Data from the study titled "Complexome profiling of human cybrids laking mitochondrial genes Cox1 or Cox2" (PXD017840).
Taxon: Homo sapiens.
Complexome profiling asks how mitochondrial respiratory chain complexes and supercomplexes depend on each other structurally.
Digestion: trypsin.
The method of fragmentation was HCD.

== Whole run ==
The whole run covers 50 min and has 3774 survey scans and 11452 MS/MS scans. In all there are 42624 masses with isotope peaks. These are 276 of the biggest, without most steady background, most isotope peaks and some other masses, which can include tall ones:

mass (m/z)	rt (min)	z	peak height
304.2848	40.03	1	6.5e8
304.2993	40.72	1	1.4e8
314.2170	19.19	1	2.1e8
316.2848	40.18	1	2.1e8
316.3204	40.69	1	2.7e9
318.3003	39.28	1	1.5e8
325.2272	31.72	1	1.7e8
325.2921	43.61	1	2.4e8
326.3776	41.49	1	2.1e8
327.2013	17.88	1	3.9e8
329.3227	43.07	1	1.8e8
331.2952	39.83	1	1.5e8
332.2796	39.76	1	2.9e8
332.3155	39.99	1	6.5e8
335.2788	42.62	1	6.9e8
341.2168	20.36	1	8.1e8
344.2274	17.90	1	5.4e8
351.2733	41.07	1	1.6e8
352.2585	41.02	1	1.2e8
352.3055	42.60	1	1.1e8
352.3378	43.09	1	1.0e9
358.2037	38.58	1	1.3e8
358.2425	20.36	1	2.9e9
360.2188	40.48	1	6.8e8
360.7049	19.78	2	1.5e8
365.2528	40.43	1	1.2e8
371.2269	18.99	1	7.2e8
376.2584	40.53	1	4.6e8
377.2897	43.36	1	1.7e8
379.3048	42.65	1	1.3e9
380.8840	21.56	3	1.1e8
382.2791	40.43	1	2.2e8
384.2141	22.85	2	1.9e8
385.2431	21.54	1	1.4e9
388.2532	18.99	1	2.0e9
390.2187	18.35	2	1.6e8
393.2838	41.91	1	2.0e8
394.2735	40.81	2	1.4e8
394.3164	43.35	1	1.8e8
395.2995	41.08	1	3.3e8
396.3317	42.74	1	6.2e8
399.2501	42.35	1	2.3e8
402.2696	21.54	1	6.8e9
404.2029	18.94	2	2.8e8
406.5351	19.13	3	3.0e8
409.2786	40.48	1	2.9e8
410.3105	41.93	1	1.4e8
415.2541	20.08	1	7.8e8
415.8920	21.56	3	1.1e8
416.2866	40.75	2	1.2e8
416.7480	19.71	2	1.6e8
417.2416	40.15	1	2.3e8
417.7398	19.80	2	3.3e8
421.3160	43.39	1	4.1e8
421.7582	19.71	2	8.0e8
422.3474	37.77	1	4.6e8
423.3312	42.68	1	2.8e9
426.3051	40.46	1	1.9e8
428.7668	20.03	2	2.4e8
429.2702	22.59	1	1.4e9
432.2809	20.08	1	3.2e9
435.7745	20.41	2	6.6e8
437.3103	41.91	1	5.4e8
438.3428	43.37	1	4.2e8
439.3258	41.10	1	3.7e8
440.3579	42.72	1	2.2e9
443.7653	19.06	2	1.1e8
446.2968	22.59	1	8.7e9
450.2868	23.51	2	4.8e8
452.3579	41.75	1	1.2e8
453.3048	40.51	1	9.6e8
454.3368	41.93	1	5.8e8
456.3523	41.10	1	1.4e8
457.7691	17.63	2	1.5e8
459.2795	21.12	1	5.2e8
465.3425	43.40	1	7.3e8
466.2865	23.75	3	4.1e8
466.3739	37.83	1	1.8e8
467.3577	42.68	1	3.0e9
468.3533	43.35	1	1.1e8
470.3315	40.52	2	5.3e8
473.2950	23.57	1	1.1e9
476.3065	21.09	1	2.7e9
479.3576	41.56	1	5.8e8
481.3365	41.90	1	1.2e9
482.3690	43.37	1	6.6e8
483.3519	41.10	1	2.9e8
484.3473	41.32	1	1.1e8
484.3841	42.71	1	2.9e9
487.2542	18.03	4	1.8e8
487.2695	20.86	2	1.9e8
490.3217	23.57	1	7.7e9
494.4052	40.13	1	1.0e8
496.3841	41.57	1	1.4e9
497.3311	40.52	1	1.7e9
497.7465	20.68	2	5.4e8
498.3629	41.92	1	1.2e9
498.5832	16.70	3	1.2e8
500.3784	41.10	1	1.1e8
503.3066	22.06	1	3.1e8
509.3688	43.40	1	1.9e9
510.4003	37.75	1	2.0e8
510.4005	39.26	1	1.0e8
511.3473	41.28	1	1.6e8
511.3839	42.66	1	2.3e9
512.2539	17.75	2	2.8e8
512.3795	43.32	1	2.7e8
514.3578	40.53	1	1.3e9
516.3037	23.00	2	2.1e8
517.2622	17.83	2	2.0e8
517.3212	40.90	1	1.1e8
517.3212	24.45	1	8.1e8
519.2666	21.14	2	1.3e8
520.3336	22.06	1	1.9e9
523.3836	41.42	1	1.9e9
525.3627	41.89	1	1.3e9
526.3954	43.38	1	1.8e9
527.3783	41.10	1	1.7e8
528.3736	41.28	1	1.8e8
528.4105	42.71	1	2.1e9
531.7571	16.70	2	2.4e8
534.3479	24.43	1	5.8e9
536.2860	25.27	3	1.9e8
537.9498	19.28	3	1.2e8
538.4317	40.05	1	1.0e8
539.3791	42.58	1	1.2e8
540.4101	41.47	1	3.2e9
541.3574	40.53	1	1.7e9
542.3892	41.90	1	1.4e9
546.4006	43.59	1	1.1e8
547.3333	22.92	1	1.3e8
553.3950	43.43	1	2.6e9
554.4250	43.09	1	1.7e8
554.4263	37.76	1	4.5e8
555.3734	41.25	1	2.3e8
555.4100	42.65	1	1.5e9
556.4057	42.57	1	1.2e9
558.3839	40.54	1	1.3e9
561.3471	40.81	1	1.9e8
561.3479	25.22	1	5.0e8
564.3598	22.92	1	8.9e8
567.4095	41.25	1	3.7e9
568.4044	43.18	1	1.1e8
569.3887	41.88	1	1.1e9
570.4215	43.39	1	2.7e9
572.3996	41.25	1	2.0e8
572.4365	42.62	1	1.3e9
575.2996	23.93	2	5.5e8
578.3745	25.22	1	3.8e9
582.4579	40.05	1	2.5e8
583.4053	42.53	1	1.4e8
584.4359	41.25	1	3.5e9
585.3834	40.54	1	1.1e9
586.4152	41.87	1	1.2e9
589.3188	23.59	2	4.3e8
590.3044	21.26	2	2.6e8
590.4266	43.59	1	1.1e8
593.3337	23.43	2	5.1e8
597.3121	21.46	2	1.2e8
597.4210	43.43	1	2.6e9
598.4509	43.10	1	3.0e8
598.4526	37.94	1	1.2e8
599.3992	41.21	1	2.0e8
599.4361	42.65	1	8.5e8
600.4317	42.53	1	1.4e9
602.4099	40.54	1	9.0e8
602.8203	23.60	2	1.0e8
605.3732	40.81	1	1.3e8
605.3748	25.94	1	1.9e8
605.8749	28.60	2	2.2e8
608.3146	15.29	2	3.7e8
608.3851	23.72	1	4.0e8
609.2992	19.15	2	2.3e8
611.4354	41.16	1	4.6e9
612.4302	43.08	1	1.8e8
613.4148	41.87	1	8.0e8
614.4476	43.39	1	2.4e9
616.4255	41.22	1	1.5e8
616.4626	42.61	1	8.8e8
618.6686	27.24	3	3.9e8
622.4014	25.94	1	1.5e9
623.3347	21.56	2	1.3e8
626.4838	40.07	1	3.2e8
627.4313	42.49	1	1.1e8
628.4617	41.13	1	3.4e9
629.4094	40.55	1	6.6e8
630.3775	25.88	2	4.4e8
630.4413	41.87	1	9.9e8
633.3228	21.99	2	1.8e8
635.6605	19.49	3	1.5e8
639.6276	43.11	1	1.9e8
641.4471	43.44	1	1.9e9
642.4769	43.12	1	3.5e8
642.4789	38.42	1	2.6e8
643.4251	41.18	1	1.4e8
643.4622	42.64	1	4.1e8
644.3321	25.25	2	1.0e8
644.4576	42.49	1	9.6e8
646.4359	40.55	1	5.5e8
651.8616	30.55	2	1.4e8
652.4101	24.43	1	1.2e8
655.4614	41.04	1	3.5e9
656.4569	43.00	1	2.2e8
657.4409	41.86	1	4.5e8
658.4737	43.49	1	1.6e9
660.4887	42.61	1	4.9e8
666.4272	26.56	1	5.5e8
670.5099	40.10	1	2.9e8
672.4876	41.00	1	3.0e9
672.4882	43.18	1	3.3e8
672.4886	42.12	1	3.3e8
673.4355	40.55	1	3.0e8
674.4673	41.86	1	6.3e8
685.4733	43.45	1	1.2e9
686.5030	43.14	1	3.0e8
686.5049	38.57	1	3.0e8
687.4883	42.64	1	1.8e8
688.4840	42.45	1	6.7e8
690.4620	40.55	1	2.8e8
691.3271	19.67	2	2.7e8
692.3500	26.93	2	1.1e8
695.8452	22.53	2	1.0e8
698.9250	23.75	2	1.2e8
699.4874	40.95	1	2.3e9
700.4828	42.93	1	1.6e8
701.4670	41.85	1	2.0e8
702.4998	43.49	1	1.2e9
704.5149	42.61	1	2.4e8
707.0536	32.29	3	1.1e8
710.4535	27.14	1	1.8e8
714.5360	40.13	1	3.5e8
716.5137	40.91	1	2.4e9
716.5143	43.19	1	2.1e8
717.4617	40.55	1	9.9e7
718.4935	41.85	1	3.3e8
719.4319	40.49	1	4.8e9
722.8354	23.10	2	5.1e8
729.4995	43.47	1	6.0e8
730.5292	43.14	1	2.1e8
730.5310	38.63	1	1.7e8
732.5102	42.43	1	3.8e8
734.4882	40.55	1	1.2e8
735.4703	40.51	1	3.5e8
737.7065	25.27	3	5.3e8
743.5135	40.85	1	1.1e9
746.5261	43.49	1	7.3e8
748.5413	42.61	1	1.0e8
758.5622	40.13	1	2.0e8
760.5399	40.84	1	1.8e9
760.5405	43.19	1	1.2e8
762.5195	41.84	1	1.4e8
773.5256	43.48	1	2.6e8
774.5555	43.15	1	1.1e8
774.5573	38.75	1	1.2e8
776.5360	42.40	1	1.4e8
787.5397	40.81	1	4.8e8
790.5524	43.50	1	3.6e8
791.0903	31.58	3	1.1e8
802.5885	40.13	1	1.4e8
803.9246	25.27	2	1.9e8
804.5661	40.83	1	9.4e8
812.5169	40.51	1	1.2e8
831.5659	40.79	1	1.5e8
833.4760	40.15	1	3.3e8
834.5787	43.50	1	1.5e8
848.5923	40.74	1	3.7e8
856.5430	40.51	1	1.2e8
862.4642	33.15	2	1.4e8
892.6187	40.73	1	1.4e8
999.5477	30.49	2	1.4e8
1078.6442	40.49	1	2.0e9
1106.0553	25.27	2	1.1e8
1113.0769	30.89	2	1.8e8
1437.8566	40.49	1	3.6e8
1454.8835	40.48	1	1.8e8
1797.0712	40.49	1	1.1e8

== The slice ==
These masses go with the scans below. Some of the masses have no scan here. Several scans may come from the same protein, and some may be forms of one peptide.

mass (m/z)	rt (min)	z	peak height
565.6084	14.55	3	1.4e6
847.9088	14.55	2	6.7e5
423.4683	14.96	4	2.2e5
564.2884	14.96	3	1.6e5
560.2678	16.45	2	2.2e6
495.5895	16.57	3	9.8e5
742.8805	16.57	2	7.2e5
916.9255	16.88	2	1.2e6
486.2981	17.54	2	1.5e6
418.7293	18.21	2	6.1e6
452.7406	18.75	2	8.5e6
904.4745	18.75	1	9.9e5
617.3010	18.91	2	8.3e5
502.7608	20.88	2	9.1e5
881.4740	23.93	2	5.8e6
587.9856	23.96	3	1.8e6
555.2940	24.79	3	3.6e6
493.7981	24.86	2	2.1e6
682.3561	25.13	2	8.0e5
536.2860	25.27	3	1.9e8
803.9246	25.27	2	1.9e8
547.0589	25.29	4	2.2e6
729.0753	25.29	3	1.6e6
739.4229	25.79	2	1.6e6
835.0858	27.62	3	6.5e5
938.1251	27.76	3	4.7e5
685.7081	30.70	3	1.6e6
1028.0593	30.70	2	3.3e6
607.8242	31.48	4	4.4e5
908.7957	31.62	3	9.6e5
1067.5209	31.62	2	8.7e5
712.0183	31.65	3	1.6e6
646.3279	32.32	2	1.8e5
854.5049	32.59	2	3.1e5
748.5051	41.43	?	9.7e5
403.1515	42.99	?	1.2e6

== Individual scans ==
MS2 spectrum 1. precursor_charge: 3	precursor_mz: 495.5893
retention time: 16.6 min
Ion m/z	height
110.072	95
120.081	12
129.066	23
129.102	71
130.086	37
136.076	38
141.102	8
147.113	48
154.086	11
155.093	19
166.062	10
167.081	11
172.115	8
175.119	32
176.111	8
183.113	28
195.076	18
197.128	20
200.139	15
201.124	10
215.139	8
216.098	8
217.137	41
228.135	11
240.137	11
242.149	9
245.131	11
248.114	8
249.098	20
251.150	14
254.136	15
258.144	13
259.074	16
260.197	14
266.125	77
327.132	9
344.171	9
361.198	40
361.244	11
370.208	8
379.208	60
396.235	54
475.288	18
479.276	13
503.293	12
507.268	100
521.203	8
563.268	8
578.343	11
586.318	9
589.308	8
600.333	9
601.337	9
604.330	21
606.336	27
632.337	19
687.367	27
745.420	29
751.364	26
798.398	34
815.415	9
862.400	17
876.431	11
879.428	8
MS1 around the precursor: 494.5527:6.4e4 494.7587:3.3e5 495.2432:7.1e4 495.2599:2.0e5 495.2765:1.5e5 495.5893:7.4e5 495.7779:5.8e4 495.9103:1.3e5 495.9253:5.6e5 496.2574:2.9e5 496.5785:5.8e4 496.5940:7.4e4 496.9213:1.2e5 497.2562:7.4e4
Ion assignments:
ion	m/z
y1+	147.113
y2+	260.197
y3+	361.244
y4+	475.288
y5+	604.330
y6+	751.364
y7+	879.428
b2+	266.125
b3+	379.208
b4+	507.268
b4++	254.136
b5+	606.336
y1-H2O+	129.102
y1-NH3+	130.086
y5-H2O+	586.318
y6-CH4SO+	687.367
y7-NH3+	862.400
b2-H2O+	248.114
b2-NH3+	249.098
b3-H2O+	361.198
b4-H2O++	245.131
b5-NH3+	589.308
a4+	479.276
a5+	578.343
int. TL-H2O	197.128
int. QV-CO	200.139
int. TL	215.139
int. NT	216.098
int. QV	228.135
int. QL	242.149
int. QLQ	370.208
immonium H	110.072
Top candidate: HQLQVQM[Oxidation]ENTLK (almost certain)
Source protein: Early endosome antigen 1 (EEA1, Q15075)

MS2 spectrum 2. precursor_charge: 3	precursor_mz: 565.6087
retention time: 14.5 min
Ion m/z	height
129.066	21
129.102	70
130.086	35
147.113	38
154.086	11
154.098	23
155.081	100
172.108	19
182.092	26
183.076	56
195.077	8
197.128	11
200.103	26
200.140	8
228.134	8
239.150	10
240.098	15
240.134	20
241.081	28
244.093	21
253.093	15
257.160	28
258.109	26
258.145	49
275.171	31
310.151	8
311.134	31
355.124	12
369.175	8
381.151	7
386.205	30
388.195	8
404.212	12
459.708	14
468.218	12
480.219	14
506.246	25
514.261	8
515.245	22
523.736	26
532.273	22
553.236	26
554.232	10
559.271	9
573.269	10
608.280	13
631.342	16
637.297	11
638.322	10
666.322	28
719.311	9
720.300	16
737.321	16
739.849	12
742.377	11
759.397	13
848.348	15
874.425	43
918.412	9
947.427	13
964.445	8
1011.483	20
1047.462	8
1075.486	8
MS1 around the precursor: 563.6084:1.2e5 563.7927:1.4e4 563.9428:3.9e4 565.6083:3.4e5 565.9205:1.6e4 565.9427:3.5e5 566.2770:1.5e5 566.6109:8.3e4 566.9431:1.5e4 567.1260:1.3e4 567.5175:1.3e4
Ion assignments:
ion	m/z
y1+	147.113
y2+	275.171
y3+	404.212
y4+	532.273
y5+	631.342
y6+	759.397
y7+	874.425
y8+	1011.483
y8++	506.246
b2+	200.103
y1-H2O+	129.102
y1-NH3+	130.086
y2-H2O+	257.160
y2-NH3+	258.145
y3-H2O+	386.205
y4-H2O+	514.261
y4-NH3+	515.245
y6-NH3+	742.377
y12-NH3++	739.849
b2-H2O+	182.092
b2-NH3+	183.076
b3-H2O+	310.151
b3-NH3+	311.134
b5-H2O+	553.236
b6-H2O+	666.322
b8-H2O+	918.412
b8-H2O++	459.708
b9-H2O++	523.736
b10-H2O++	573.269
b11-H2O++	637.297
a2+	172.108
int. NL-CO	200.140
int. NL	228.134
int. QE-H2O	240.098
int. EN	244.093
int. HD	253.093
int. QE	258.109
int. HDQ	381.151
int. NLHD	480.219
Top candidate: QAQENLHDQVQEQK (almost certain)
Source protein: Early endosome antigen 1 (EEA1, Q15075)

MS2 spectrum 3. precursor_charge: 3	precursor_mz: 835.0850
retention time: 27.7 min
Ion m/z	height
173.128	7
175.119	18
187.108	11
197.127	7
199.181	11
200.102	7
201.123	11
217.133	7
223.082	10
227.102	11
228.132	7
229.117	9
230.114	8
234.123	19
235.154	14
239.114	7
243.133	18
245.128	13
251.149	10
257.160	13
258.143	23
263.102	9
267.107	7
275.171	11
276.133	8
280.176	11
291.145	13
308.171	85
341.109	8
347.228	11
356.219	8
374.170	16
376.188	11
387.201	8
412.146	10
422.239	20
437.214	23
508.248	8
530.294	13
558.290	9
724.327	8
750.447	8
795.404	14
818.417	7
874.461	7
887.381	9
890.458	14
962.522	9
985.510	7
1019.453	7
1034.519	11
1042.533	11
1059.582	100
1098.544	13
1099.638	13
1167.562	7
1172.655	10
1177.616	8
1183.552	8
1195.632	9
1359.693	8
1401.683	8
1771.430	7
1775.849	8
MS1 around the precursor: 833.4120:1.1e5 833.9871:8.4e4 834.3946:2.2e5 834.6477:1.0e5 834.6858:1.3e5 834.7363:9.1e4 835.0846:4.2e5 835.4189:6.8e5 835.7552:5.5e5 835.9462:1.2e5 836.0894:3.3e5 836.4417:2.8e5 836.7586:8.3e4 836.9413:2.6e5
Ion assignments:
ion	m/z
y2+	275.171
y3+	422.239
y6+	795.404
y10+	1177.616
y14++	890.458
y18++	1098.544
b2+	308.171
b3+	437.214
b4+	508.248
b6+	724.327
b7+	887.381
y2-H2O+	257.160
y2-NH3+	258.143
a2+	280.176
int. PFE	374.170
Top candidate: LH[Carbamidomethyl]EATDYPWRPALTPFEFQK (less likely) or [Carbamidomethyl]-LHEATDYPWRPALTPFEFQK (less likely)
The site of the modification is ambiguous.
Source protein: Laminin subunit gamma-1 (LAMC1, P11047), if the peptide is right

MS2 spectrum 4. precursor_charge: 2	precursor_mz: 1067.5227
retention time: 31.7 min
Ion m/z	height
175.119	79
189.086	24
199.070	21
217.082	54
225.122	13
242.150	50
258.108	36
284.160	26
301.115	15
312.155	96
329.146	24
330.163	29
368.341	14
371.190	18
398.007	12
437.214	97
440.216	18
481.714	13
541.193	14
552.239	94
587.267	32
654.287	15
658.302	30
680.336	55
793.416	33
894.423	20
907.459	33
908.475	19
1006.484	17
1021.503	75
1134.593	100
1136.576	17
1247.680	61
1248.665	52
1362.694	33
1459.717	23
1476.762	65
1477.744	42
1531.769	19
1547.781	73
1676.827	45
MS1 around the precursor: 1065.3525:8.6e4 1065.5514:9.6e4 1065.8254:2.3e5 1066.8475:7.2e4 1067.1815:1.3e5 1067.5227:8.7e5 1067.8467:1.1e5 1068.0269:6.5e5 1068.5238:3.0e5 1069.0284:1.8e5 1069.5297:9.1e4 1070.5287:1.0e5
Ion assignments:
ion	m/z
y1+	175.119
y3+	437.214
y4+	552.239
y5+	680.336
y6+	793.416
y7+	907.459
y8+	1021.503
y9+	1134.593
y10+	1247.680
y11+	1362.694
y12+	1476.762
y13+	1547.781
y14+	1676.827
b2+	217.082
b3+	330.163
b5+	587.267
b6+	658.302
y12-NH3+	1459.717
y15-NH3++	894.423
b2-H2O+	199.070
b3-H2O+	312.155
b4-H2O+	440.216
a2+	189.086
int. LQ	242.150
int. QE	258.108
int. AND	301.115
int. QEA	329.146
int. LQE	371.190
Top candidate: DTLQEANDILNNLKDFDR (almost certain)
Source protein: Laminin subunit gamma-1 (LAMC1, P11047)

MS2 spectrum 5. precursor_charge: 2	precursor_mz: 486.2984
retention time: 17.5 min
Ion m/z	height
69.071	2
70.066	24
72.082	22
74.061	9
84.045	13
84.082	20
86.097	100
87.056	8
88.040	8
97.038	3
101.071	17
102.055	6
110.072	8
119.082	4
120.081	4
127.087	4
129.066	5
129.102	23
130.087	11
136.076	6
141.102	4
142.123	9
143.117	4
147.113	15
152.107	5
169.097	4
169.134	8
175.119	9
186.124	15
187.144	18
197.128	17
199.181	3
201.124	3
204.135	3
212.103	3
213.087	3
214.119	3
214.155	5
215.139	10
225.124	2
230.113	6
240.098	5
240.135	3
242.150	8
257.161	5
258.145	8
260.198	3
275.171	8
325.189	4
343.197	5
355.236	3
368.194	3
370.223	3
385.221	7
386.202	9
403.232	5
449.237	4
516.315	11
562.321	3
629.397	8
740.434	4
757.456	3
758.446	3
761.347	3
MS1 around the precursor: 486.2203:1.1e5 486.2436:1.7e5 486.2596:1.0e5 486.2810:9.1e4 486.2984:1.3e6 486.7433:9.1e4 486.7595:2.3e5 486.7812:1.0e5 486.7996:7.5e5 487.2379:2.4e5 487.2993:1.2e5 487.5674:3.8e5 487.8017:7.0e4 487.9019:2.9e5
Ion assignments:
ion	m/z
y1+	147.113
y2+	275.171
y3+	403.232
y4+	516.315
y5+	629.397
y6+	757.456
b2+	215.139
b3+	343.197
y1-H2O+	129.102
y1-NH3+	130.087
y2-H2O+	257.161
y2-NH3+	258.145
y3-H2O+	385.221
y3-NH3+	386.202
y6-NH3+	740.434
b2-H2O+	197.128
b3-H2O+	325.189
a2+	187.144
int. TQ-H2O	212.103
int. QI-CO	214.155
int. TQ	230.113
int. QI	242.150
int. QII	355.236
immonium T	74.061
immonium Q-NH3	84.045
immonium K-NH3	84.082
immonium L/I	86.097
immonium Q	101.071
Top candidate: LTQIIQQK (almost certain)
Source protein: Thyroid receptor-interacting protein 11 (TRIP11, Q15643)

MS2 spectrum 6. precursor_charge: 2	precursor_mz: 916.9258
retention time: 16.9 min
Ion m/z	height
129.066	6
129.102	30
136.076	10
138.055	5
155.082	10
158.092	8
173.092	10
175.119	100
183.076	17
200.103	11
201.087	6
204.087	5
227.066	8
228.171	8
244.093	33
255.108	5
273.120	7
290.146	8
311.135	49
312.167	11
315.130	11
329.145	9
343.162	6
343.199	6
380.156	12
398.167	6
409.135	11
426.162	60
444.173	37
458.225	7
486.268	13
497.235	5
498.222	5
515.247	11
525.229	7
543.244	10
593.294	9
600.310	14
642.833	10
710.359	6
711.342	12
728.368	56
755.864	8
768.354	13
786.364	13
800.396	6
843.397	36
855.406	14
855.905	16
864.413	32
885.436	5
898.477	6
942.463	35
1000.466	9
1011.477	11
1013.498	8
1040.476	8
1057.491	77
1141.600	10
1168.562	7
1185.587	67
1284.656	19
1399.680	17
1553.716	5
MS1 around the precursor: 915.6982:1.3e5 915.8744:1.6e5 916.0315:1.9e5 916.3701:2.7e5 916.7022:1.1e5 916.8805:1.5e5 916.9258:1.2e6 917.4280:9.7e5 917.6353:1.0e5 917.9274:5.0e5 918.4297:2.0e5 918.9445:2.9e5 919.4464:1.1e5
Ion assignments:
ion	m/z
y1+	175.119
y2+	290.146
b2+	201.087
b3+	329.145
b4+	444.173
b5+	543.244
b7+	786.364
b8+	885.436
b9+	1057.491
y1-NH3+	158.092
y2-NH3+	273.120
y8-H2O++	515.247
y14-H2O++	843.397
b2-H2O+	183.076
b3-H2O+	311.135
b4-H2O+	426.162
b5-H2O+	525.229
b7-H2O+	768.354
a2+	173.092
int. AQ	200.103
int. VK	228.171
int. QD	244.093
int. AQD	315.130
int. QDV	343.162
int. DVK	343.199
int. DVKD	458.225
Top candidate: EAQDVKDVD[Carbamidomethyl]QNLMDR (about even) or EAQDVKDVDQNLM[Carbamidomethyl]DR (less likely)
The site of the modification is ambiguous.
Source protein: Laminin subunit gamma-1 (LAMC1, P11047), if the peptide is right

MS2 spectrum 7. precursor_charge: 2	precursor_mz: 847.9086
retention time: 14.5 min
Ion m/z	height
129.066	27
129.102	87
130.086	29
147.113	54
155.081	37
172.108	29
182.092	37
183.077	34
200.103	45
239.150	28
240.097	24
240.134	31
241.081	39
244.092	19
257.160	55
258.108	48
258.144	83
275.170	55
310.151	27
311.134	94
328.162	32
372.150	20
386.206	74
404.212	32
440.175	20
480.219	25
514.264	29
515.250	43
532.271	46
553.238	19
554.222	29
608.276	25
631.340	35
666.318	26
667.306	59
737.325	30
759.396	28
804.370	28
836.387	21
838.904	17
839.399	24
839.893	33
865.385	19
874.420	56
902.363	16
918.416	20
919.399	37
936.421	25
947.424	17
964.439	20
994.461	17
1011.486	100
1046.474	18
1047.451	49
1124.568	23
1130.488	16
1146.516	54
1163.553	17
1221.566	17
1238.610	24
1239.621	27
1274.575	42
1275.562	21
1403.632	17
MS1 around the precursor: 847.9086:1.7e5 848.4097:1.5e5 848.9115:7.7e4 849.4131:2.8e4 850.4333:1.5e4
The same neutral mass as scan 2, at another charge and at about the same time. Recurring here: scan 2's y1+, y2+, y3+, y4+, y5+, y6+, y7+ and y8+.
Ion assignments:
ion	m/z
y1+	147.113
y2+	275.170
y3+	404.212
y4+	532.271
y5+	631.340
y6+	759.396
y7+	874.420
y8+	1011.486
y9+	1124.568
y10+	1238.610
b2+	200.103
b3+	328.162
b8+	936.421
b10+	1163.553
y1-H2O+	129.102
y1-NH3+	130.086
y2-H2O+	257.160
y2-NH3+	258.144
y3-H2O+	386.206
y4-H2O+	514.264
y4-NH3+	515.250
y8-NH3+	994.461
y10-NH3+	1221.566
b2-H2O+	182.092
b2-NH3+	183.077
b3-H2O+	310.151
b3-NH3+	311.134
b4-NH3+	440.175
b5-H2O+	553.238
b5-NH3+	554.222
b6-H2O+	666.318
b6-NH3+	667.306
b7-NH3+	804.370
b8-H2O+	918.416
b8-NH3+	919.399
b9-H2O+	1046.474
b9-NH3+	1047.451
b10-NH3+	1146.516
b11-NH3+	1274.575
b12-NH3+	1403.632
a2+	172.108
precursor-H2O++	838.904
precursor-NH3++	839.399
int. QE-H2O	240.097
int. EN	244.092
int. QE	258.108
int. QEN	372.150
int. NLHD	480.219
precursor-NH3++ M+1	839.893
y10+ M+1	1239.621
Top candidate: QAQENLHDQVQEQK (almost certain)
Source protein: Early endosome antigen 1 (EEA1, Q15075)

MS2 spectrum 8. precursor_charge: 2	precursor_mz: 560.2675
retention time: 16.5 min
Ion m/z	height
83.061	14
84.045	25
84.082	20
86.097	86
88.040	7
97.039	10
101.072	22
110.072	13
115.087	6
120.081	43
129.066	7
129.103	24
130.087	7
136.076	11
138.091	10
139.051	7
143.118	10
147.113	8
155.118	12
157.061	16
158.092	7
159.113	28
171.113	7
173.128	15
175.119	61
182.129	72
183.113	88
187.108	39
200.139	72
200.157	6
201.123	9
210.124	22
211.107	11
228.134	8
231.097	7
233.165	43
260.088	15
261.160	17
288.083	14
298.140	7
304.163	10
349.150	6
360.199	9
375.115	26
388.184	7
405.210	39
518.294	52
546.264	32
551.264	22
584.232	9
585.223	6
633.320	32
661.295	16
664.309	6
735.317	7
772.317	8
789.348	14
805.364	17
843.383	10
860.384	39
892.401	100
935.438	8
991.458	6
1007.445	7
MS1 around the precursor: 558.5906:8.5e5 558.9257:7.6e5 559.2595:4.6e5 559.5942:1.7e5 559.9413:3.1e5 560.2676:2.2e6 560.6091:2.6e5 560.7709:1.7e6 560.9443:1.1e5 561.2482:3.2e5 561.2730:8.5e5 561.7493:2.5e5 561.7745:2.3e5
Ion assignments:
ion	m/z
y1+	175.119
y2+	304.163
y3+	405.210
y4+	518.294
y5+	633.320
y6+	805.364
y7+	892.401
b2+	228.134
y1-NH3+	158.092
y3-NH3+	388.184
b2-H2O+	210.124
b2-NH3+	211.107
b3-NH3+	298.140
b5-H2O+	584.232
a1+	101.072
a2+	200.139
precursor-H2O++	551.264
int. VS-CO	159.113
int. VS	187.108
int. TE	231.097
int. SD[Carbamidomethyl]	260.088
int. D[Carbamidomethyl]D	288.083
int. SD[Carbamidomethyl]D	375.115
immonium E-H2O	84.045
immonium L/I	86.097
immonium D	88.040
Top candidate: QVSD[Carbamidomethyl]DLTER (more likely than not)
Source protein: Prohibitin 1 (PHB1, P35232), if the peptide is right

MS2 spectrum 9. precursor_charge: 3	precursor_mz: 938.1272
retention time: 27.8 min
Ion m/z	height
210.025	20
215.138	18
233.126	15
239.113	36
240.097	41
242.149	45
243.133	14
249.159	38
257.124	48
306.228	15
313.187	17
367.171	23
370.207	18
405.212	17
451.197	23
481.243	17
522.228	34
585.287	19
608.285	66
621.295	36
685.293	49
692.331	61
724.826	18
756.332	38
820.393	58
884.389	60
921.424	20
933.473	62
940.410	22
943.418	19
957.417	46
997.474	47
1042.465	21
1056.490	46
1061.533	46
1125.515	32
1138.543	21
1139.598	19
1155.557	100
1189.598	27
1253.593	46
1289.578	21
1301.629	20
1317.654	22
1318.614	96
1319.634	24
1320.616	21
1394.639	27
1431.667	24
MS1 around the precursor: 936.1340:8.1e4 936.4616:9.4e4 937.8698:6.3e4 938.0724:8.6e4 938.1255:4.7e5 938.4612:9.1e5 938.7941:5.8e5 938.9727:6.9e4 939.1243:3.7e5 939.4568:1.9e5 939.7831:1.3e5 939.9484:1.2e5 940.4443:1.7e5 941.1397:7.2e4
Ion assignments:
ion	m/z
y3+	451.197
y4+	522.228
y5+	685.293
y6+	756.332
y7+	884.389
y8+	997.474
y9+	1125.515
y10+	1253.593
b9+	957.417
b10+	1056.490
b11+	1155.557
b12+	1318.614
b23++	1319.634
y5-CH4SO+	621.295
y6-CH4SO+	692.331
y8-CH4SO+	933.473
y9-CH4SO+	1061.533
y11-CH4SO+	1317.654
y13-H2O++	820.393
b9-NH3+	940.410
b11-NH3+	1138.543
int. HT	239.113
int. LQ	242.149
int. QQ	257.124
int. LQA	313.187
int. HTQ	367.171
int. LQQ	370.207
int. YLQ	405.212
Top candidate: ISSTSHTQDVVYLQQQLQAYAM[Oxidation]ER (almost certain)
Source protein: Thyroid receptor-interacting protein 11 (TRIP11, Q15643)

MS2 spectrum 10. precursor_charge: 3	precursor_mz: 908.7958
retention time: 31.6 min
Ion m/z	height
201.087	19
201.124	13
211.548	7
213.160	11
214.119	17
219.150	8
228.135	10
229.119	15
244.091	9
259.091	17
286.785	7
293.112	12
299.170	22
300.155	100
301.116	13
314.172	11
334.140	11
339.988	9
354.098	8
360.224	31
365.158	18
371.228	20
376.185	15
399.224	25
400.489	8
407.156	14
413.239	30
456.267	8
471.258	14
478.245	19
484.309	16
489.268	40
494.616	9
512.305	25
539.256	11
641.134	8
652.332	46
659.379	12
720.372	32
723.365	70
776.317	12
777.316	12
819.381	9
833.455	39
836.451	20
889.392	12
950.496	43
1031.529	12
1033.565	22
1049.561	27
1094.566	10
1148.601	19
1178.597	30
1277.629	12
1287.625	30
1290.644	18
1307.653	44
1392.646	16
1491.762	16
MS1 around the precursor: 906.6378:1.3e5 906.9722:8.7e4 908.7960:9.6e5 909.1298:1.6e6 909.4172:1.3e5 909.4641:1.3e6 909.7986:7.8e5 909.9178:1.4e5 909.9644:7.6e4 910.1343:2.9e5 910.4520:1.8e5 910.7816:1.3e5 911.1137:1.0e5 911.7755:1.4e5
Ion assignments: none made
Top candidate: none found

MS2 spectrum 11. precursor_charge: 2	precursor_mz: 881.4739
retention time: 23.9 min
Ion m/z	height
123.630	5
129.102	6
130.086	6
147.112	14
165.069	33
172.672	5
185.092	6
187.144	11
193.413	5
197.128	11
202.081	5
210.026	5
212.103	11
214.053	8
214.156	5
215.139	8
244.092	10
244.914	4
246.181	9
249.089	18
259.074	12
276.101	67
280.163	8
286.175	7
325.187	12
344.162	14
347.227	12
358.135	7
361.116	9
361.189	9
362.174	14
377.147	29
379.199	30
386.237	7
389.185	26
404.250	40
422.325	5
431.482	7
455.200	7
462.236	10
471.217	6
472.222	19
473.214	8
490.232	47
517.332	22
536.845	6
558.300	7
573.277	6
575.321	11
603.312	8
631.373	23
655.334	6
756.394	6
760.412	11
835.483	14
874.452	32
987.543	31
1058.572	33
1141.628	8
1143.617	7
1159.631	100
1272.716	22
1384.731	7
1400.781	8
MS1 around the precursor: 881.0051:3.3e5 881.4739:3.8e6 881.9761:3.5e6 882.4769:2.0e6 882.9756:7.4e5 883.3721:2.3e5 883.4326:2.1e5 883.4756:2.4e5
Ion assignments:
ion	m/z
y1+	147.112
y2+	246.181
y3+	347.227
y4+	404.250
y5+	517.332
y6+	631.373
y7+	760.412
y8+	874.452
y9+	987.543
y10+	1058.572
y11+	1159.631
y12+	1272.716
y13+	1400.781
b2+	215.139
b3+	362.174
b4+	490.232
b5+	603.312
y1-H2O+	129.102
y1-NH3+	130.086
y4-H2O+	386.237
y11-H2O+	1141.628
b2-H2O+	197.128
b3-H2O+	344.162
b4-H2O+	472.222
a2+	187.144
a4+	462.236
a5+	575.321
int. NE	244.092
int. TM[Oxidation]	249.089
int. M[Oxidation]Q	276.101
int. ITA	286.175
int. NEN	358.135
int. TM[Oxidation]Q	377.147
int. M[Oxidation]QI	389.185
int. LNEN	471.217
Top candidate: LTM[Oxidation]QITALNENLGTVK (almost certain)
Source protein: Early endosome antigen 1 (EEA1, Q15075)

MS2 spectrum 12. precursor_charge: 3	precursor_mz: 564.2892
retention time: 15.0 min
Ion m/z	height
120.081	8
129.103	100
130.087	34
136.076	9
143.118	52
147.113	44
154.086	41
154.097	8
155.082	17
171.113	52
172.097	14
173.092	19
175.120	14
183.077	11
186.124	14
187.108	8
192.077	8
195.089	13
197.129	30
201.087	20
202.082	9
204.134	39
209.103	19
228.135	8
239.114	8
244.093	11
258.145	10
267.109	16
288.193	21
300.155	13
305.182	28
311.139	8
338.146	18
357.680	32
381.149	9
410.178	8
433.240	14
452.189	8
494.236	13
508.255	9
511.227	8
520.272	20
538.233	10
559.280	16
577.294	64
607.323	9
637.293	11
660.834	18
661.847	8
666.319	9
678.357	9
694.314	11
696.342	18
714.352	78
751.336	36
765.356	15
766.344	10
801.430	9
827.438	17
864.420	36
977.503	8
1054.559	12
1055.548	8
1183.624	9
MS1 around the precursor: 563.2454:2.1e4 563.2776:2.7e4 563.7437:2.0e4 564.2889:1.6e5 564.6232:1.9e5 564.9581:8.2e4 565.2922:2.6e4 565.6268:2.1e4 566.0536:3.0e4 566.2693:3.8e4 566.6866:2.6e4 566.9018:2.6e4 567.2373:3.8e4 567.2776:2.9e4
Ion assignments:
ion	m/z
y1+	147.113
y2+	204.134
y3+	305.182
y5+	433.240
y6+	520.272
y7+	577.294
y8+	714.352
y8++	357.680
y9+	827.438
y11+	1054.559
y13++	660.834
b2+	171.113
b3+	300.155
b5+	508.255
b6+	637.293
b7+	751.336
b8+	864.420
b9+	977.503
y1-H2O+	129.103
y1-NH3+	130.087
y2-H2O+	186.124
y2-NH3+	187.108
y7-H2O+	559.280
a2+	143.118
int. AT-H2O	155.082
int. AT	173.092
int. AE-H2O	183.077
int. HG	195.089
int. AE	201.087
int. GSG	202.082
int. AH	209.103
int. NI	228.135
int. HE-CO	239.114
int. EN	244.093
int. HE	267.109
int. EAH	338.146
int. HEN	381.149
int. AHEN	452.189
int. HENI	494.236
Top candidate: VAEAHENIIHGSGATGK (almost certain)
Source protein: Quinone oxidoreductase (CRYZ, Q08257)

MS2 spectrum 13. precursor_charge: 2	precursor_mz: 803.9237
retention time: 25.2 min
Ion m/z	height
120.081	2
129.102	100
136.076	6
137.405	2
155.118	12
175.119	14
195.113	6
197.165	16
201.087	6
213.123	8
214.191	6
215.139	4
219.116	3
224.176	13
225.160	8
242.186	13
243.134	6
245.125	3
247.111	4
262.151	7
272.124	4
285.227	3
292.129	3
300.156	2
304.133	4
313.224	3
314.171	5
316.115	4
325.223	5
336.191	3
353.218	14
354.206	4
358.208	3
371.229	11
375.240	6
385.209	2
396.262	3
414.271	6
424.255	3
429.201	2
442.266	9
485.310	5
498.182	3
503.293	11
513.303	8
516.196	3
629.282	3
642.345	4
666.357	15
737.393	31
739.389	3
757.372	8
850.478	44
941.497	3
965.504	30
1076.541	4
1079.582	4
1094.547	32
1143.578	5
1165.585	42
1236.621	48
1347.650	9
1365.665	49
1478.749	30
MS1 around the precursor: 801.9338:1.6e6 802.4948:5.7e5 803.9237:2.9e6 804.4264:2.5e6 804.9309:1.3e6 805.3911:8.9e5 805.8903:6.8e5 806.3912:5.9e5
Ion assignments:
ion	m/z
y1+	175.119
y2+	262.151
y4+	503.293
y5+	666.357
y6+	737.393
y7+	850.478
y8+	965.504
y9+	1094.547
y10+	1165.585
y11+	1236.621
y12+	1365.665
y13+	1478.749
b2+	242.186
b3+	371.229
b4+	442.266
b5+	513.303
b6+	642.345
b7+	757.372
b9+	941.497
y2-NH3+	245.125
y3-NH3+	358.208
y9-H2O+	1076.541
y12-H2O+	1347.650
b2-H2O+	224.176
b2-NH3+	225.160
b3-H2O+	353.218
b3-NH3+	354.206
b4-H2O+	424.255
a2+	214.191
a4+	414.271
a5+	485.310
int. EA	201.087
int. LE-CO	215.139
int. LE	243.134
int. EAA	272.124
int. YQ	292.129
int. DIA	300.156
int. LEA	314.171
int. AED	316.115
int. LEAA	385.209
int. AEDI	429.201
immonium Y	136.076
Top candidate: KLEAAEDIAYQLSR (almost certain)
Source protein: Prohibitin 1 (PHB1, P35232)

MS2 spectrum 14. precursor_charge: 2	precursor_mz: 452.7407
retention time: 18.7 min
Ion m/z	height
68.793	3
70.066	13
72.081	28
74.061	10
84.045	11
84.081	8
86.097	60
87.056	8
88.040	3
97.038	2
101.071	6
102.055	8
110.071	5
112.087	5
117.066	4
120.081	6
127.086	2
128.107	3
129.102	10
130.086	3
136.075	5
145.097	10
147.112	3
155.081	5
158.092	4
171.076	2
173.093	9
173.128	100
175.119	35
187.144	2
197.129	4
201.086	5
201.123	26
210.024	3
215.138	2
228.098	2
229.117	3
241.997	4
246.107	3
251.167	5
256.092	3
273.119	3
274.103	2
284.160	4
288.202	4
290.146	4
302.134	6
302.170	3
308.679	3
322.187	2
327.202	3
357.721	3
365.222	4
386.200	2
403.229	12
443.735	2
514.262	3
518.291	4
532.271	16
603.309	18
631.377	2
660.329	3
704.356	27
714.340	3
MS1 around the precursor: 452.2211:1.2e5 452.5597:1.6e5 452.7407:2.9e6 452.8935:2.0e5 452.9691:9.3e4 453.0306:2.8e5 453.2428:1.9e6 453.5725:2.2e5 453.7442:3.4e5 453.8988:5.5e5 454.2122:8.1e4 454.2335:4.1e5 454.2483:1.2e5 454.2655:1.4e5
Ion assignments:
ion	m/z
y1+	175.119
y2+	290.146
y3+	403.229
y4+	532.271
y5+	603.309
y6+	704.356
b2+	201.123
b3+	302.170
y1-NH3+	158.092
y2-NH3+	273.119
y3-NH3+	386.200
y4-H2O+	514.262
b3-H2O+	284.160
a2+	173.128
precursor-H2O++	443.735
int. TA-CO	145.097
int. TA-H2O	155.081
int. TA	173.093
int. LT-CO	187.144
int. LT-H2O	197.129
int. AE	201.086
int. LT	215.138
int. ID	229.117
int. TAE	302.134
immonium T	74.061
immonium E-H2O	84.045
immonium L/I	86.097
immonium D	88.040
immonium E	102.055
immonium R-NH3	112.087
Top candidate: SLTAEIDR (almost certain)
Source protein: Arginine--tRNA ligase, cytoplasmic (RARS1, P54136)

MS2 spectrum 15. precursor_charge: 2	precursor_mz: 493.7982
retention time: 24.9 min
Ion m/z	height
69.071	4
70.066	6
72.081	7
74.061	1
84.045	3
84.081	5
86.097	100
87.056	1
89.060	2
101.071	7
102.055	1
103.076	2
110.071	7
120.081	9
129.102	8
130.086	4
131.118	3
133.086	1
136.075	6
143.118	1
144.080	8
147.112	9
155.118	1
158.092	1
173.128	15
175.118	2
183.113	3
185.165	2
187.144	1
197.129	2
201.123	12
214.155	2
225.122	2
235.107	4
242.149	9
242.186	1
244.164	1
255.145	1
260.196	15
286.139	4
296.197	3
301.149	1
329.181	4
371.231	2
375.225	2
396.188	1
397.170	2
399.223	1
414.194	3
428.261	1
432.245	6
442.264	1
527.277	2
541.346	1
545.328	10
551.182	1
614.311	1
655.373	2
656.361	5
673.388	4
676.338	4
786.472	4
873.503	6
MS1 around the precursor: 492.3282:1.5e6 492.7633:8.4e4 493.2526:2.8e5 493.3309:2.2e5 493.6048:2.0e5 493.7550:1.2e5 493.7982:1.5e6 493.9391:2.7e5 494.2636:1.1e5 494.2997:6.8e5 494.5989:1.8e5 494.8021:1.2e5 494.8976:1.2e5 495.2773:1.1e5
Ion assignments:
ion	m/z
y1+	147.112
y2+	260.196
y3+	375.225
y4+	432.245
y5+	545.328
y6+	673.388
y7+	786.472
y8+	873.503
b2+	201.123
b4+	442.264
y1-H2O+	129.102
y1-NH3+	130.086
y2-H2O+	242.186
y6-H2O+	655.373
y6-NH3+	656.361
b2-H2O+	183.113
b3-H2O+	296.197
a2+	173.128
int. LQ-CO	214.155
int. LQ	242.149
int. IGD	286.139
int. SLQ	329.181
int. IGDI	399.223
int. QIGD	414.194
immonium Q-NH3	84.045
immonium K-NH3	84.081
immonium L/I	86.097
immonium Q	101.071
Top candidate: ISLQIGDIK (almost certain)
Source protein: Trafficking protein particle complex subunit 12 (TRAPPC12, Q8WVT3)

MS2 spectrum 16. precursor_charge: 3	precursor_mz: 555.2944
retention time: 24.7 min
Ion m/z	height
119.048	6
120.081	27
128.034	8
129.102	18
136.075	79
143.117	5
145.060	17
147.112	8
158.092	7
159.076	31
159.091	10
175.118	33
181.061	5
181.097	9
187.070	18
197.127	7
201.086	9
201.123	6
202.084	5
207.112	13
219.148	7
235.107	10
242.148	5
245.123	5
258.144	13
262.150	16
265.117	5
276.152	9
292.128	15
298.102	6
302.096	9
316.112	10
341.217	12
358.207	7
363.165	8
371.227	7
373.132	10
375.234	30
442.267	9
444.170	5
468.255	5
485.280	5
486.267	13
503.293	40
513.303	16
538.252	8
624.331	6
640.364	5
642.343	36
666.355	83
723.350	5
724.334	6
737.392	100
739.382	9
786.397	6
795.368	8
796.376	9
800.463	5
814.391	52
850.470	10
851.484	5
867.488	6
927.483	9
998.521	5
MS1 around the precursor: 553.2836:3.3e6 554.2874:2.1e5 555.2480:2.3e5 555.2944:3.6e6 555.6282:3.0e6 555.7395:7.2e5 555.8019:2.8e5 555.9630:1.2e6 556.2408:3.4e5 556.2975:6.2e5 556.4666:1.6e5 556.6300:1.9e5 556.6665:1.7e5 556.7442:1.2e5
Relative to scan 13, this peptide measures about 57.03 Da heavier. Shared peaks include scan 13's b5+, b6+, y1+, y2+, y4+, y5+, y6+ and y7+. Shifted by that mass: that scan's b7+ to 814.391, b9+ to 998.521.
Ion assignments:
ion	m/z
y1+	175.118
y2+	262.150
y3+	375.234
y4+	503.293
y5+	666.355
y6+	737.392
y7+	850.470
b3+	371.227
b4+	442.267
b5+	513.303
b6+	642.343
b7+	814.391
b8+	927.483
b9+	998.521
y1-NH3+	158.092
y2-NH3+	245.123
y3-NH3+	358.207
y4-H2O+	485.280
y4-NH3+	486.267
b6-H2O+	624.331
b7-H2O+	796.376
a7+	786.397
int. EA	201.086
int. LS	201.123
int. AY-CO	207.112
int. AY	235.107
int. QL	242.148
int. YQ	292.128
int. ED[Carbamidomethyl]	302.096
int. AYQ	363.165
int. AED[Carbamidomethyl]	373.132
int. AAED[Carbamidomethyl]	444.170
immonium Y	136.075
Top candidate: KLEAAED[Carbamidomethyl]IAYQLSR (highly likely)
Source protein: Prohibitin 1 (PHB1, P35232)

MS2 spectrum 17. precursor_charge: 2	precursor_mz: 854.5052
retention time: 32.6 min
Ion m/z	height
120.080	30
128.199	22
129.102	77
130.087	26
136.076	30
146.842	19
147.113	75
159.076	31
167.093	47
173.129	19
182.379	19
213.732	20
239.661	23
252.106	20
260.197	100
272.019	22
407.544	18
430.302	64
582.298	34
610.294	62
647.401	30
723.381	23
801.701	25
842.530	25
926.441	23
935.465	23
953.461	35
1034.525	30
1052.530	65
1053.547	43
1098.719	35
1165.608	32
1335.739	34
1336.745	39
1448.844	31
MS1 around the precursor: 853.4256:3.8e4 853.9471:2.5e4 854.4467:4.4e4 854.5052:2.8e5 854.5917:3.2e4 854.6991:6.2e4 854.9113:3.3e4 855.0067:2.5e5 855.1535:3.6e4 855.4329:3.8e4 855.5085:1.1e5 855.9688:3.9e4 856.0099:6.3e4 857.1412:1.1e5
Ion assignments:
ion	m/z
y1+	147.113
y2+	260.197
y4+	430.302
y10+	1098.719
b2+	159.076
b6+	610.294
b7+	723.381
b9+	953.461
b10+	1052.530
b11+	1165.608
b13+	1335.739
y1-H2O+	129.102
y1-NH3+	130.087
b9-H2O+	935.465
b10-H2O+	1034.525
a6+	582.298
b13+ M+1	1336.745
Top candidate: SALSGH[Carbamidomethyl]LETVILGLLK (more likely than not)
Source protein: Annexin A2 (ANXA2, P07355) (or a close relative), if the peptide is right

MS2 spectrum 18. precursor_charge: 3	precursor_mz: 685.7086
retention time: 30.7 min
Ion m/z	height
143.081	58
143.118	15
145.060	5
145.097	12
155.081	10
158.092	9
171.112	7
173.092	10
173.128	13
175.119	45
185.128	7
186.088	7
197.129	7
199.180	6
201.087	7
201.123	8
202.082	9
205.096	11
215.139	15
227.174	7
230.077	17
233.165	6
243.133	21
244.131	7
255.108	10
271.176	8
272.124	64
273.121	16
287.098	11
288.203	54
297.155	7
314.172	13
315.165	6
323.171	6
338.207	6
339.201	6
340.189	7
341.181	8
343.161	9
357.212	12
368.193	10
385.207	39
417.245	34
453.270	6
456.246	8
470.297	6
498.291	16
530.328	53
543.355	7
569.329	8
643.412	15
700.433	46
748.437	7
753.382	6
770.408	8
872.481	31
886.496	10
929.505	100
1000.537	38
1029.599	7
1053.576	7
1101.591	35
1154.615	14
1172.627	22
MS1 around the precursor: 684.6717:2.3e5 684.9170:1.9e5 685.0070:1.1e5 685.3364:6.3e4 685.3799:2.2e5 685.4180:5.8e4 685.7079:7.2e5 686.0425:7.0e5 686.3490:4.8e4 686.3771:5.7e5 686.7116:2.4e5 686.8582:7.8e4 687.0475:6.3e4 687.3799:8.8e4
Ion assignments:
ion	m/z
y1+	175.119
y2+	288.203
y3+	417.245
y4+	530.328
y5+	643.412
y6+	700.433
y7+	872.481
y8+	929.505
y9+	1000.537
y10+	1101.591
y11+	1172.627
b2+	143.081
b3+	272.124
b4+	385.207
b5+	498.291
b6+	569.329
b8+	770.408
y1-NH3+	158.092
y2-NH3+	271.176
y8-H2O++	456.246
y11-H2O+	1154.615
b8-NH3+	753.382
a3+	244.131
a4+	357.212
a5+	470.297
int. GL-CO	143.118
int. AT-CO	145.097
int. AT-H2O	155.081
int. GL	171.112
int. AT	173.092
int. SL-CO	173.128
int. IA	185.128
int. AN	186.088
int. LI-CO	199.180
int. AE	201.087
int. SL	201.123
int. NS	202.082
int. EL-CO	215.139
int. LI	227.174
int. GD[Carbamidomethyl]	230.077
int. EL	243.133
int. ANS-H2O	255.108
int. ANS	273.121
int. GD[Carbamidomethyl]G	287.098
int. NSL-H2O	297.155
int. AEL	314.172
int. NSL	315.165
int. D[Carbamidomethyl]GL	343.161
Top candidate: AAELIANSLATAGD[Carbamidomethyl]GLIELR (highly likely)
Source protein: Prohibitin 1 (PHB1, P35232)

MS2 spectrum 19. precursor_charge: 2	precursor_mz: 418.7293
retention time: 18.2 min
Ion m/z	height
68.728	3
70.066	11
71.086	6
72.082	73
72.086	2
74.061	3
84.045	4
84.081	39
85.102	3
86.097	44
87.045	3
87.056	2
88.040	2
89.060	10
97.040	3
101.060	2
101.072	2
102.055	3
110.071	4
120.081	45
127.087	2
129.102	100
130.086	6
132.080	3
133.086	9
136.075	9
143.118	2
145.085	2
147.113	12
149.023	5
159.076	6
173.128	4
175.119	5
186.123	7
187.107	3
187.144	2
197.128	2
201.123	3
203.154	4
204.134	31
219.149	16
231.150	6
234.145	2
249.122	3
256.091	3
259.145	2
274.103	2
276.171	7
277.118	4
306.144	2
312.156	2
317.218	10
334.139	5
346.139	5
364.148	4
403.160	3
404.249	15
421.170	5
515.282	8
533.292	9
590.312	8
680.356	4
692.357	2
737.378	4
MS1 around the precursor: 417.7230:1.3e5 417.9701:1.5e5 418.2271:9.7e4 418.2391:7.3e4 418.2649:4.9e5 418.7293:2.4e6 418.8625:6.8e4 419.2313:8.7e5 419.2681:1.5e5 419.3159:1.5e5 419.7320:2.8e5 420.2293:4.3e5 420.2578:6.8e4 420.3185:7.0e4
Ion assignments:
ion	m/z
y1+	147.113
y2+	204.134
y3+	317.218
y4+	404.249
y5+	533.292
y6+	680.356
y1-NH3+	130.086
y2-H2O+	186.123
y2-NH3+	187.107
y5-H2O+	515.282
a1+	129.102
a2+	276.171
int. SI-CO	173.128
int. SI	201.123
int. FE-CO	249.122
int. FE	277.118
int. FES-H2O	346.139
int. FES	364.148
immonium V	72.082
immonium E-H2O	84.045
immonium K-NH3	84.081
immonium L/I	86.097
immonium E	102.055
immonium F	120.081
Top candidate: [Carbamidomethyl]-VFESIGK (more likely than not)
Source protein: Prohibitin 1 (PHB1, P35232), if the peptide is right

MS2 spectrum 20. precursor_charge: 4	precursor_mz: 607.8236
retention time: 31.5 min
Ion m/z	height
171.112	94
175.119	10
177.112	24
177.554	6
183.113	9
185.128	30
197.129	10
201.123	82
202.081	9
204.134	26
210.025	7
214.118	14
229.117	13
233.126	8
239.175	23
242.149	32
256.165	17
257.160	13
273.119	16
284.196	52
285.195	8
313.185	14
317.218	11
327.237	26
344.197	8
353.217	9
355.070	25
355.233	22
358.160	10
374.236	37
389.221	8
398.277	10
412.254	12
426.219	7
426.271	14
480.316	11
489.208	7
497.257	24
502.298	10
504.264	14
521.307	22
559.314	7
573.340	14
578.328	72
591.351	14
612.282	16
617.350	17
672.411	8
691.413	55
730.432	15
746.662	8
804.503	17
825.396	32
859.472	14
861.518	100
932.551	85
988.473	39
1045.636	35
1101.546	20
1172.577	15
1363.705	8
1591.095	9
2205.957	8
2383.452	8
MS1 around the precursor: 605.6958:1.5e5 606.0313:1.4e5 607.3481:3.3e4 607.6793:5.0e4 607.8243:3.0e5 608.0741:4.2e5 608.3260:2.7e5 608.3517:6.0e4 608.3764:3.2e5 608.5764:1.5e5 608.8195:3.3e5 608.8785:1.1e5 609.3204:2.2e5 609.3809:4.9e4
Ion assignments:
ion	m/z
y1+	175.119
y3+	426.219
y4+	497.257
y5+	612.282
y7+	825.396
y8+	988.473
y9+	1101.546
y10+	1172.577
b4+	389.221
b5+	502.298
b6+	573.340
b7+	672.411
Top candidate: FGLALAVAGGVVNSALYNVDAGH[Carbamidomethyl]R (about even)
Source protein: Prohibitin 1 (PHB1, P35232), if the peptide is right

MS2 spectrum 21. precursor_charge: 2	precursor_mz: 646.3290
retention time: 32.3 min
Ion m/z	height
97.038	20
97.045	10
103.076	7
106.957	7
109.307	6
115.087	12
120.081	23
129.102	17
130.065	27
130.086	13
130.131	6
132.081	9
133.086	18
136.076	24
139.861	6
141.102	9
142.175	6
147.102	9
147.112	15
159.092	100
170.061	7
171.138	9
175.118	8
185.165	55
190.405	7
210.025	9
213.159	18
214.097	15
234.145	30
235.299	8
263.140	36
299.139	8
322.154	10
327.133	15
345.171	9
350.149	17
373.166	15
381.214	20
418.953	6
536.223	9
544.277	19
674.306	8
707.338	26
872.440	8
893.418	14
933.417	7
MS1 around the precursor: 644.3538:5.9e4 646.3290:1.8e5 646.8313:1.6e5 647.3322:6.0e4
Ion assignments:
ion	m/z
y1+	147.112
y2+	234.145
y3+	381.214
y4+	544.277
y5+	707.338
y6+	893.418
b2+	213.159
y1-H2O+	129.102
y1-NH3+	130.086
y5-H2O++	345.171
a2+	185.165
int. YY-CO	299.139
int. WY-CO	322.154
int. YY	327.133
int. WY	350.149
int. WW	373.166
immonium F	120.081
immonium Y	136.076
immonium W	159.092
Top candidate: VLWWYYFSK (almost certain)
Source protein: Very long chain fatty acid elongase 5 (ELOVL5, Q9NYP7) (or a close relative)

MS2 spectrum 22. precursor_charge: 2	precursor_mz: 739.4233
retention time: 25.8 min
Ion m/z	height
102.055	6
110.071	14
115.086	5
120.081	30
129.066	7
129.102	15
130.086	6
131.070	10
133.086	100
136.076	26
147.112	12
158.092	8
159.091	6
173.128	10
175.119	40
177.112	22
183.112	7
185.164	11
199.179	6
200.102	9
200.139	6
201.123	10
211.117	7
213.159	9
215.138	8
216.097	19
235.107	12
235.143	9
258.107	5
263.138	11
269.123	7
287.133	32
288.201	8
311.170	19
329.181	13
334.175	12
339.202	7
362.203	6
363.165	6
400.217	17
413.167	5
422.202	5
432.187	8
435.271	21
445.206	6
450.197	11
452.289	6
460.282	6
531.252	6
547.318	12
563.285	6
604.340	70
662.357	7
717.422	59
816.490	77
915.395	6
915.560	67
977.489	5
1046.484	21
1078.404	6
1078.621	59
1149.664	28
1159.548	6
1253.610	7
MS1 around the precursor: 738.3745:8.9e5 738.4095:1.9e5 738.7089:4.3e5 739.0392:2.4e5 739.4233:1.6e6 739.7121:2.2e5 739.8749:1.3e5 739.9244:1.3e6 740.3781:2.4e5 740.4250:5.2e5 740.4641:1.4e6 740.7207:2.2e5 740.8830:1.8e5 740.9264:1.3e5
Ion assignments:
ion	m/z
y1+	175.119
y2+	288.201
y4+	460.282
y5+	547.318
y6+	604.340
y7+	717.422
y8+	816.490
y9+	915.560
y10+	1078.621
y11+	1149.664
b2+	201.123
b3+	329.181
b4+	400.217
b5+	563.285
y1-NH3+	158.092
b2-H2O+	183.112
b3-H2O+	311.170
a2+	173.128
int. VL-CO	185.164
int. QA	200.102
int. VL	213.159
int. TL	215.138
int. SQ	216.097
int. AY	235.107
int. YV-CO	235.143
int. YV	263.138
int. SQA-H2O	269.123
int. SQA	287.133
int. AYV	334.175
int. YVV	362.203
int. QAY	363.165
int. SQAY	450.197
immonium Y	136.076
Top candidate: ISQAYVVLGSATLR (almost certain)
Source protein: DnaJ homolog subfamily C member 30, mitochondrial (DNAJC30, Q96LL9)

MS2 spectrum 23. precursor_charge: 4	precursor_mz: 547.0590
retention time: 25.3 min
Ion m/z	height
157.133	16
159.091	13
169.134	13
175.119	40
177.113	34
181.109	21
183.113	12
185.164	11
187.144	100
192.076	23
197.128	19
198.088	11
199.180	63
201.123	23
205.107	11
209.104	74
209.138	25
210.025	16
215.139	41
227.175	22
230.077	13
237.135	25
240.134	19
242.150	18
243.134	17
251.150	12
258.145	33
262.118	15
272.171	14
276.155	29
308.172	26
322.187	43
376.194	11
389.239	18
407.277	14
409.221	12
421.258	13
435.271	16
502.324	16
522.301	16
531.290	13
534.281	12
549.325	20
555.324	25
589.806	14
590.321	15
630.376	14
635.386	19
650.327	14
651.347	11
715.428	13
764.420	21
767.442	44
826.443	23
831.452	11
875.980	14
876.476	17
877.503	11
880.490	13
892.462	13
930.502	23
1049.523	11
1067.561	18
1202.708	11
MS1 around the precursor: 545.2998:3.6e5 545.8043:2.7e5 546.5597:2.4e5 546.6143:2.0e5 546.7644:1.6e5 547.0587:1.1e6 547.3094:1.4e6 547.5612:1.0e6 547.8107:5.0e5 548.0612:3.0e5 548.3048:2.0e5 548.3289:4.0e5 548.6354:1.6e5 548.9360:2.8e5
Ion assignments:
ion	m/z
y2+	276.155
y3+	389.239
y4+	502.324
y5+	630.376
y6+	767.442
y7+	930.502
y8+	1067.561
y8++	534.281
y13++	826.443
y14++	875.980
b2+	227.175
b4+	435.271
b6+	635.386
y2-H2O+	258.145
y9-NH3++	589.806
a2+	199.180
a4+	407.277
int. AHV	308.172
int. LAH	322.187
int. AHVT	409.221
int. LAHV	421.258
y14++ M+1	876.476
Top candidate: LLAHVTLELQHYHQLLEK (almost certain)
Source protein: Methionine--tRNA ligase, cytoplasmic (MARS1, P56192)

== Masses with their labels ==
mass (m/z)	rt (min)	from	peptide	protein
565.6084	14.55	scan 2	QAQENLHDQVQEQK	EEA1
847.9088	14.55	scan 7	QAQENLHDQVQEQK	EEA1
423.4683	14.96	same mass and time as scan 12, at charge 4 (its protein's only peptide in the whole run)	VAEAHENIIHGSGATGK	CRYZ (rests on one peptide)
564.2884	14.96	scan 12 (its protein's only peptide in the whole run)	VAEAHENIIHGSGATGK	CRYZ (rests on one peptide)
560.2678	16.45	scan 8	QVSD[Carbamidomethyl]DLTER (uncertain)	PHB1, if the peptide is right
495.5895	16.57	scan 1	HQLQVQM[Oxidation]ENTLK	EEA1
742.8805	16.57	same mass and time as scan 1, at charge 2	HQLQVQM[Oxidation]ENTLK	EEA1
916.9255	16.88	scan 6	EAQDVKDVD[Carbamidomethyl]QNLMDR (uncertain)	LAMC1, if the peptide is right
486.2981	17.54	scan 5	LTQIIQQK	TRIP11
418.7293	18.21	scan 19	[Carbamidomethyl]-VFESIGK (uncertain)	PHB1, if the peptide is right
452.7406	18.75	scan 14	SLTAEIDR	RARS1
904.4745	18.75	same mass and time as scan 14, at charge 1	SLTAEIDR	RARS1
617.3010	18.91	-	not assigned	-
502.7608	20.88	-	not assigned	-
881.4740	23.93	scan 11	LTM[Oxidation]QITALNENLGTVK	EEA1
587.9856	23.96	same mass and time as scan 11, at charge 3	LTM[Oxidation]QITALNENLGTVK	EEA1
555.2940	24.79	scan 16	KLEAAED[Carbamidomethyl]IAYQLSR	PHB1
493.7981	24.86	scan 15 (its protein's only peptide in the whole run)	ISLQIGDIK	TRAPPC12 (rests on one peptide)
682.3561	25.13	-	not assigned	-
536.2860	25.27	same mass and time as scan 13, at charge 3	KLEAAEDIAYQLSR	PHB1
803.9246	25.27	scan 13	KLEAAEDIAYQLSR	PHB1
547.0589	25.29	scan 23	LLAHVTLELQHYHQLLEK	MARS1
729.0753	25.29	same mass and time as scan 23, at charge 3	LLAHVTLELQHYHQLLEK	MARS1
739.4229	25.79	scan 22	ISQAYVVLGSATLR	DNAJC30
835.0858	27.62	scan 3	LH[Carbamidomethyl]EATDYPWRPALTPFEFQK (only a guess)	LAMC1, if the peptide is right
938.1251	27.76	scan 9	ISSTSHTQDVVYLQQQLQAYAM[Oxidation]ER	TRIP11
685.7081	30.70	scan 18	AAELIANSLATAGD[Carbamidomethyl]GLIELR	PHB1
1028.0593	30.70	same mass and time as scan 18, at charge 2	AAELIANSLATAGD[Carbamidomethyl]GLIELR	PHB1
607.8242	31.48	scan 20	FGLALAVAGGVVNSALYNVDAGH[Carbamidomethyl]R (only a guess)	PHB1, if the peptide is right
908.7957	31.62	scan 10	not assigned	-
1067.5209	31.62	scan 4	DTLQEANDILNNLKDFDR	LAMC1
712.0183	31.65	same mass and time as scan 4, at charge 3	DTLQEANDILNNLKDFDR	LAMC1
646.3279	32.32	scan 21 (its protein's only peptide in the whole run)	VLWWYYFSK	ELOVL5 (or a close relative) (rests on one peptide)
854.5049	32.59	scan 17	SALSGH[Carbamidomethyl]LETVILGLLK (uncertain)	ANXA2 (or a close relative), if the peptide is right
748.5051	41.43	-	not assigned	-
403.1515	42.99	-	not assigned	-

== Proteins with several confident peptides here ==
- Scans 1, 2, 7 and 11: 3 peptides of Early endosome antigen 1 (EEA1, Q15075). These scans cover residues 593-606, 899-910 and 1239-1254 of its 1411 residues.
- Scans 5 and 9: 2 peptides of Thyroid receptor-interacting protein 11 (TRIP11, Q15643). These scans cover residues 1057-1064 and 1075-1098 of its 1979 residues.
- Scans 13, 16 and 18: 2 peptides of Prohibitin 1 (PHB1, P35232). These scans cover residues 220-253 of its 272 residues. Scans 8, 19 and 20 may belong here too.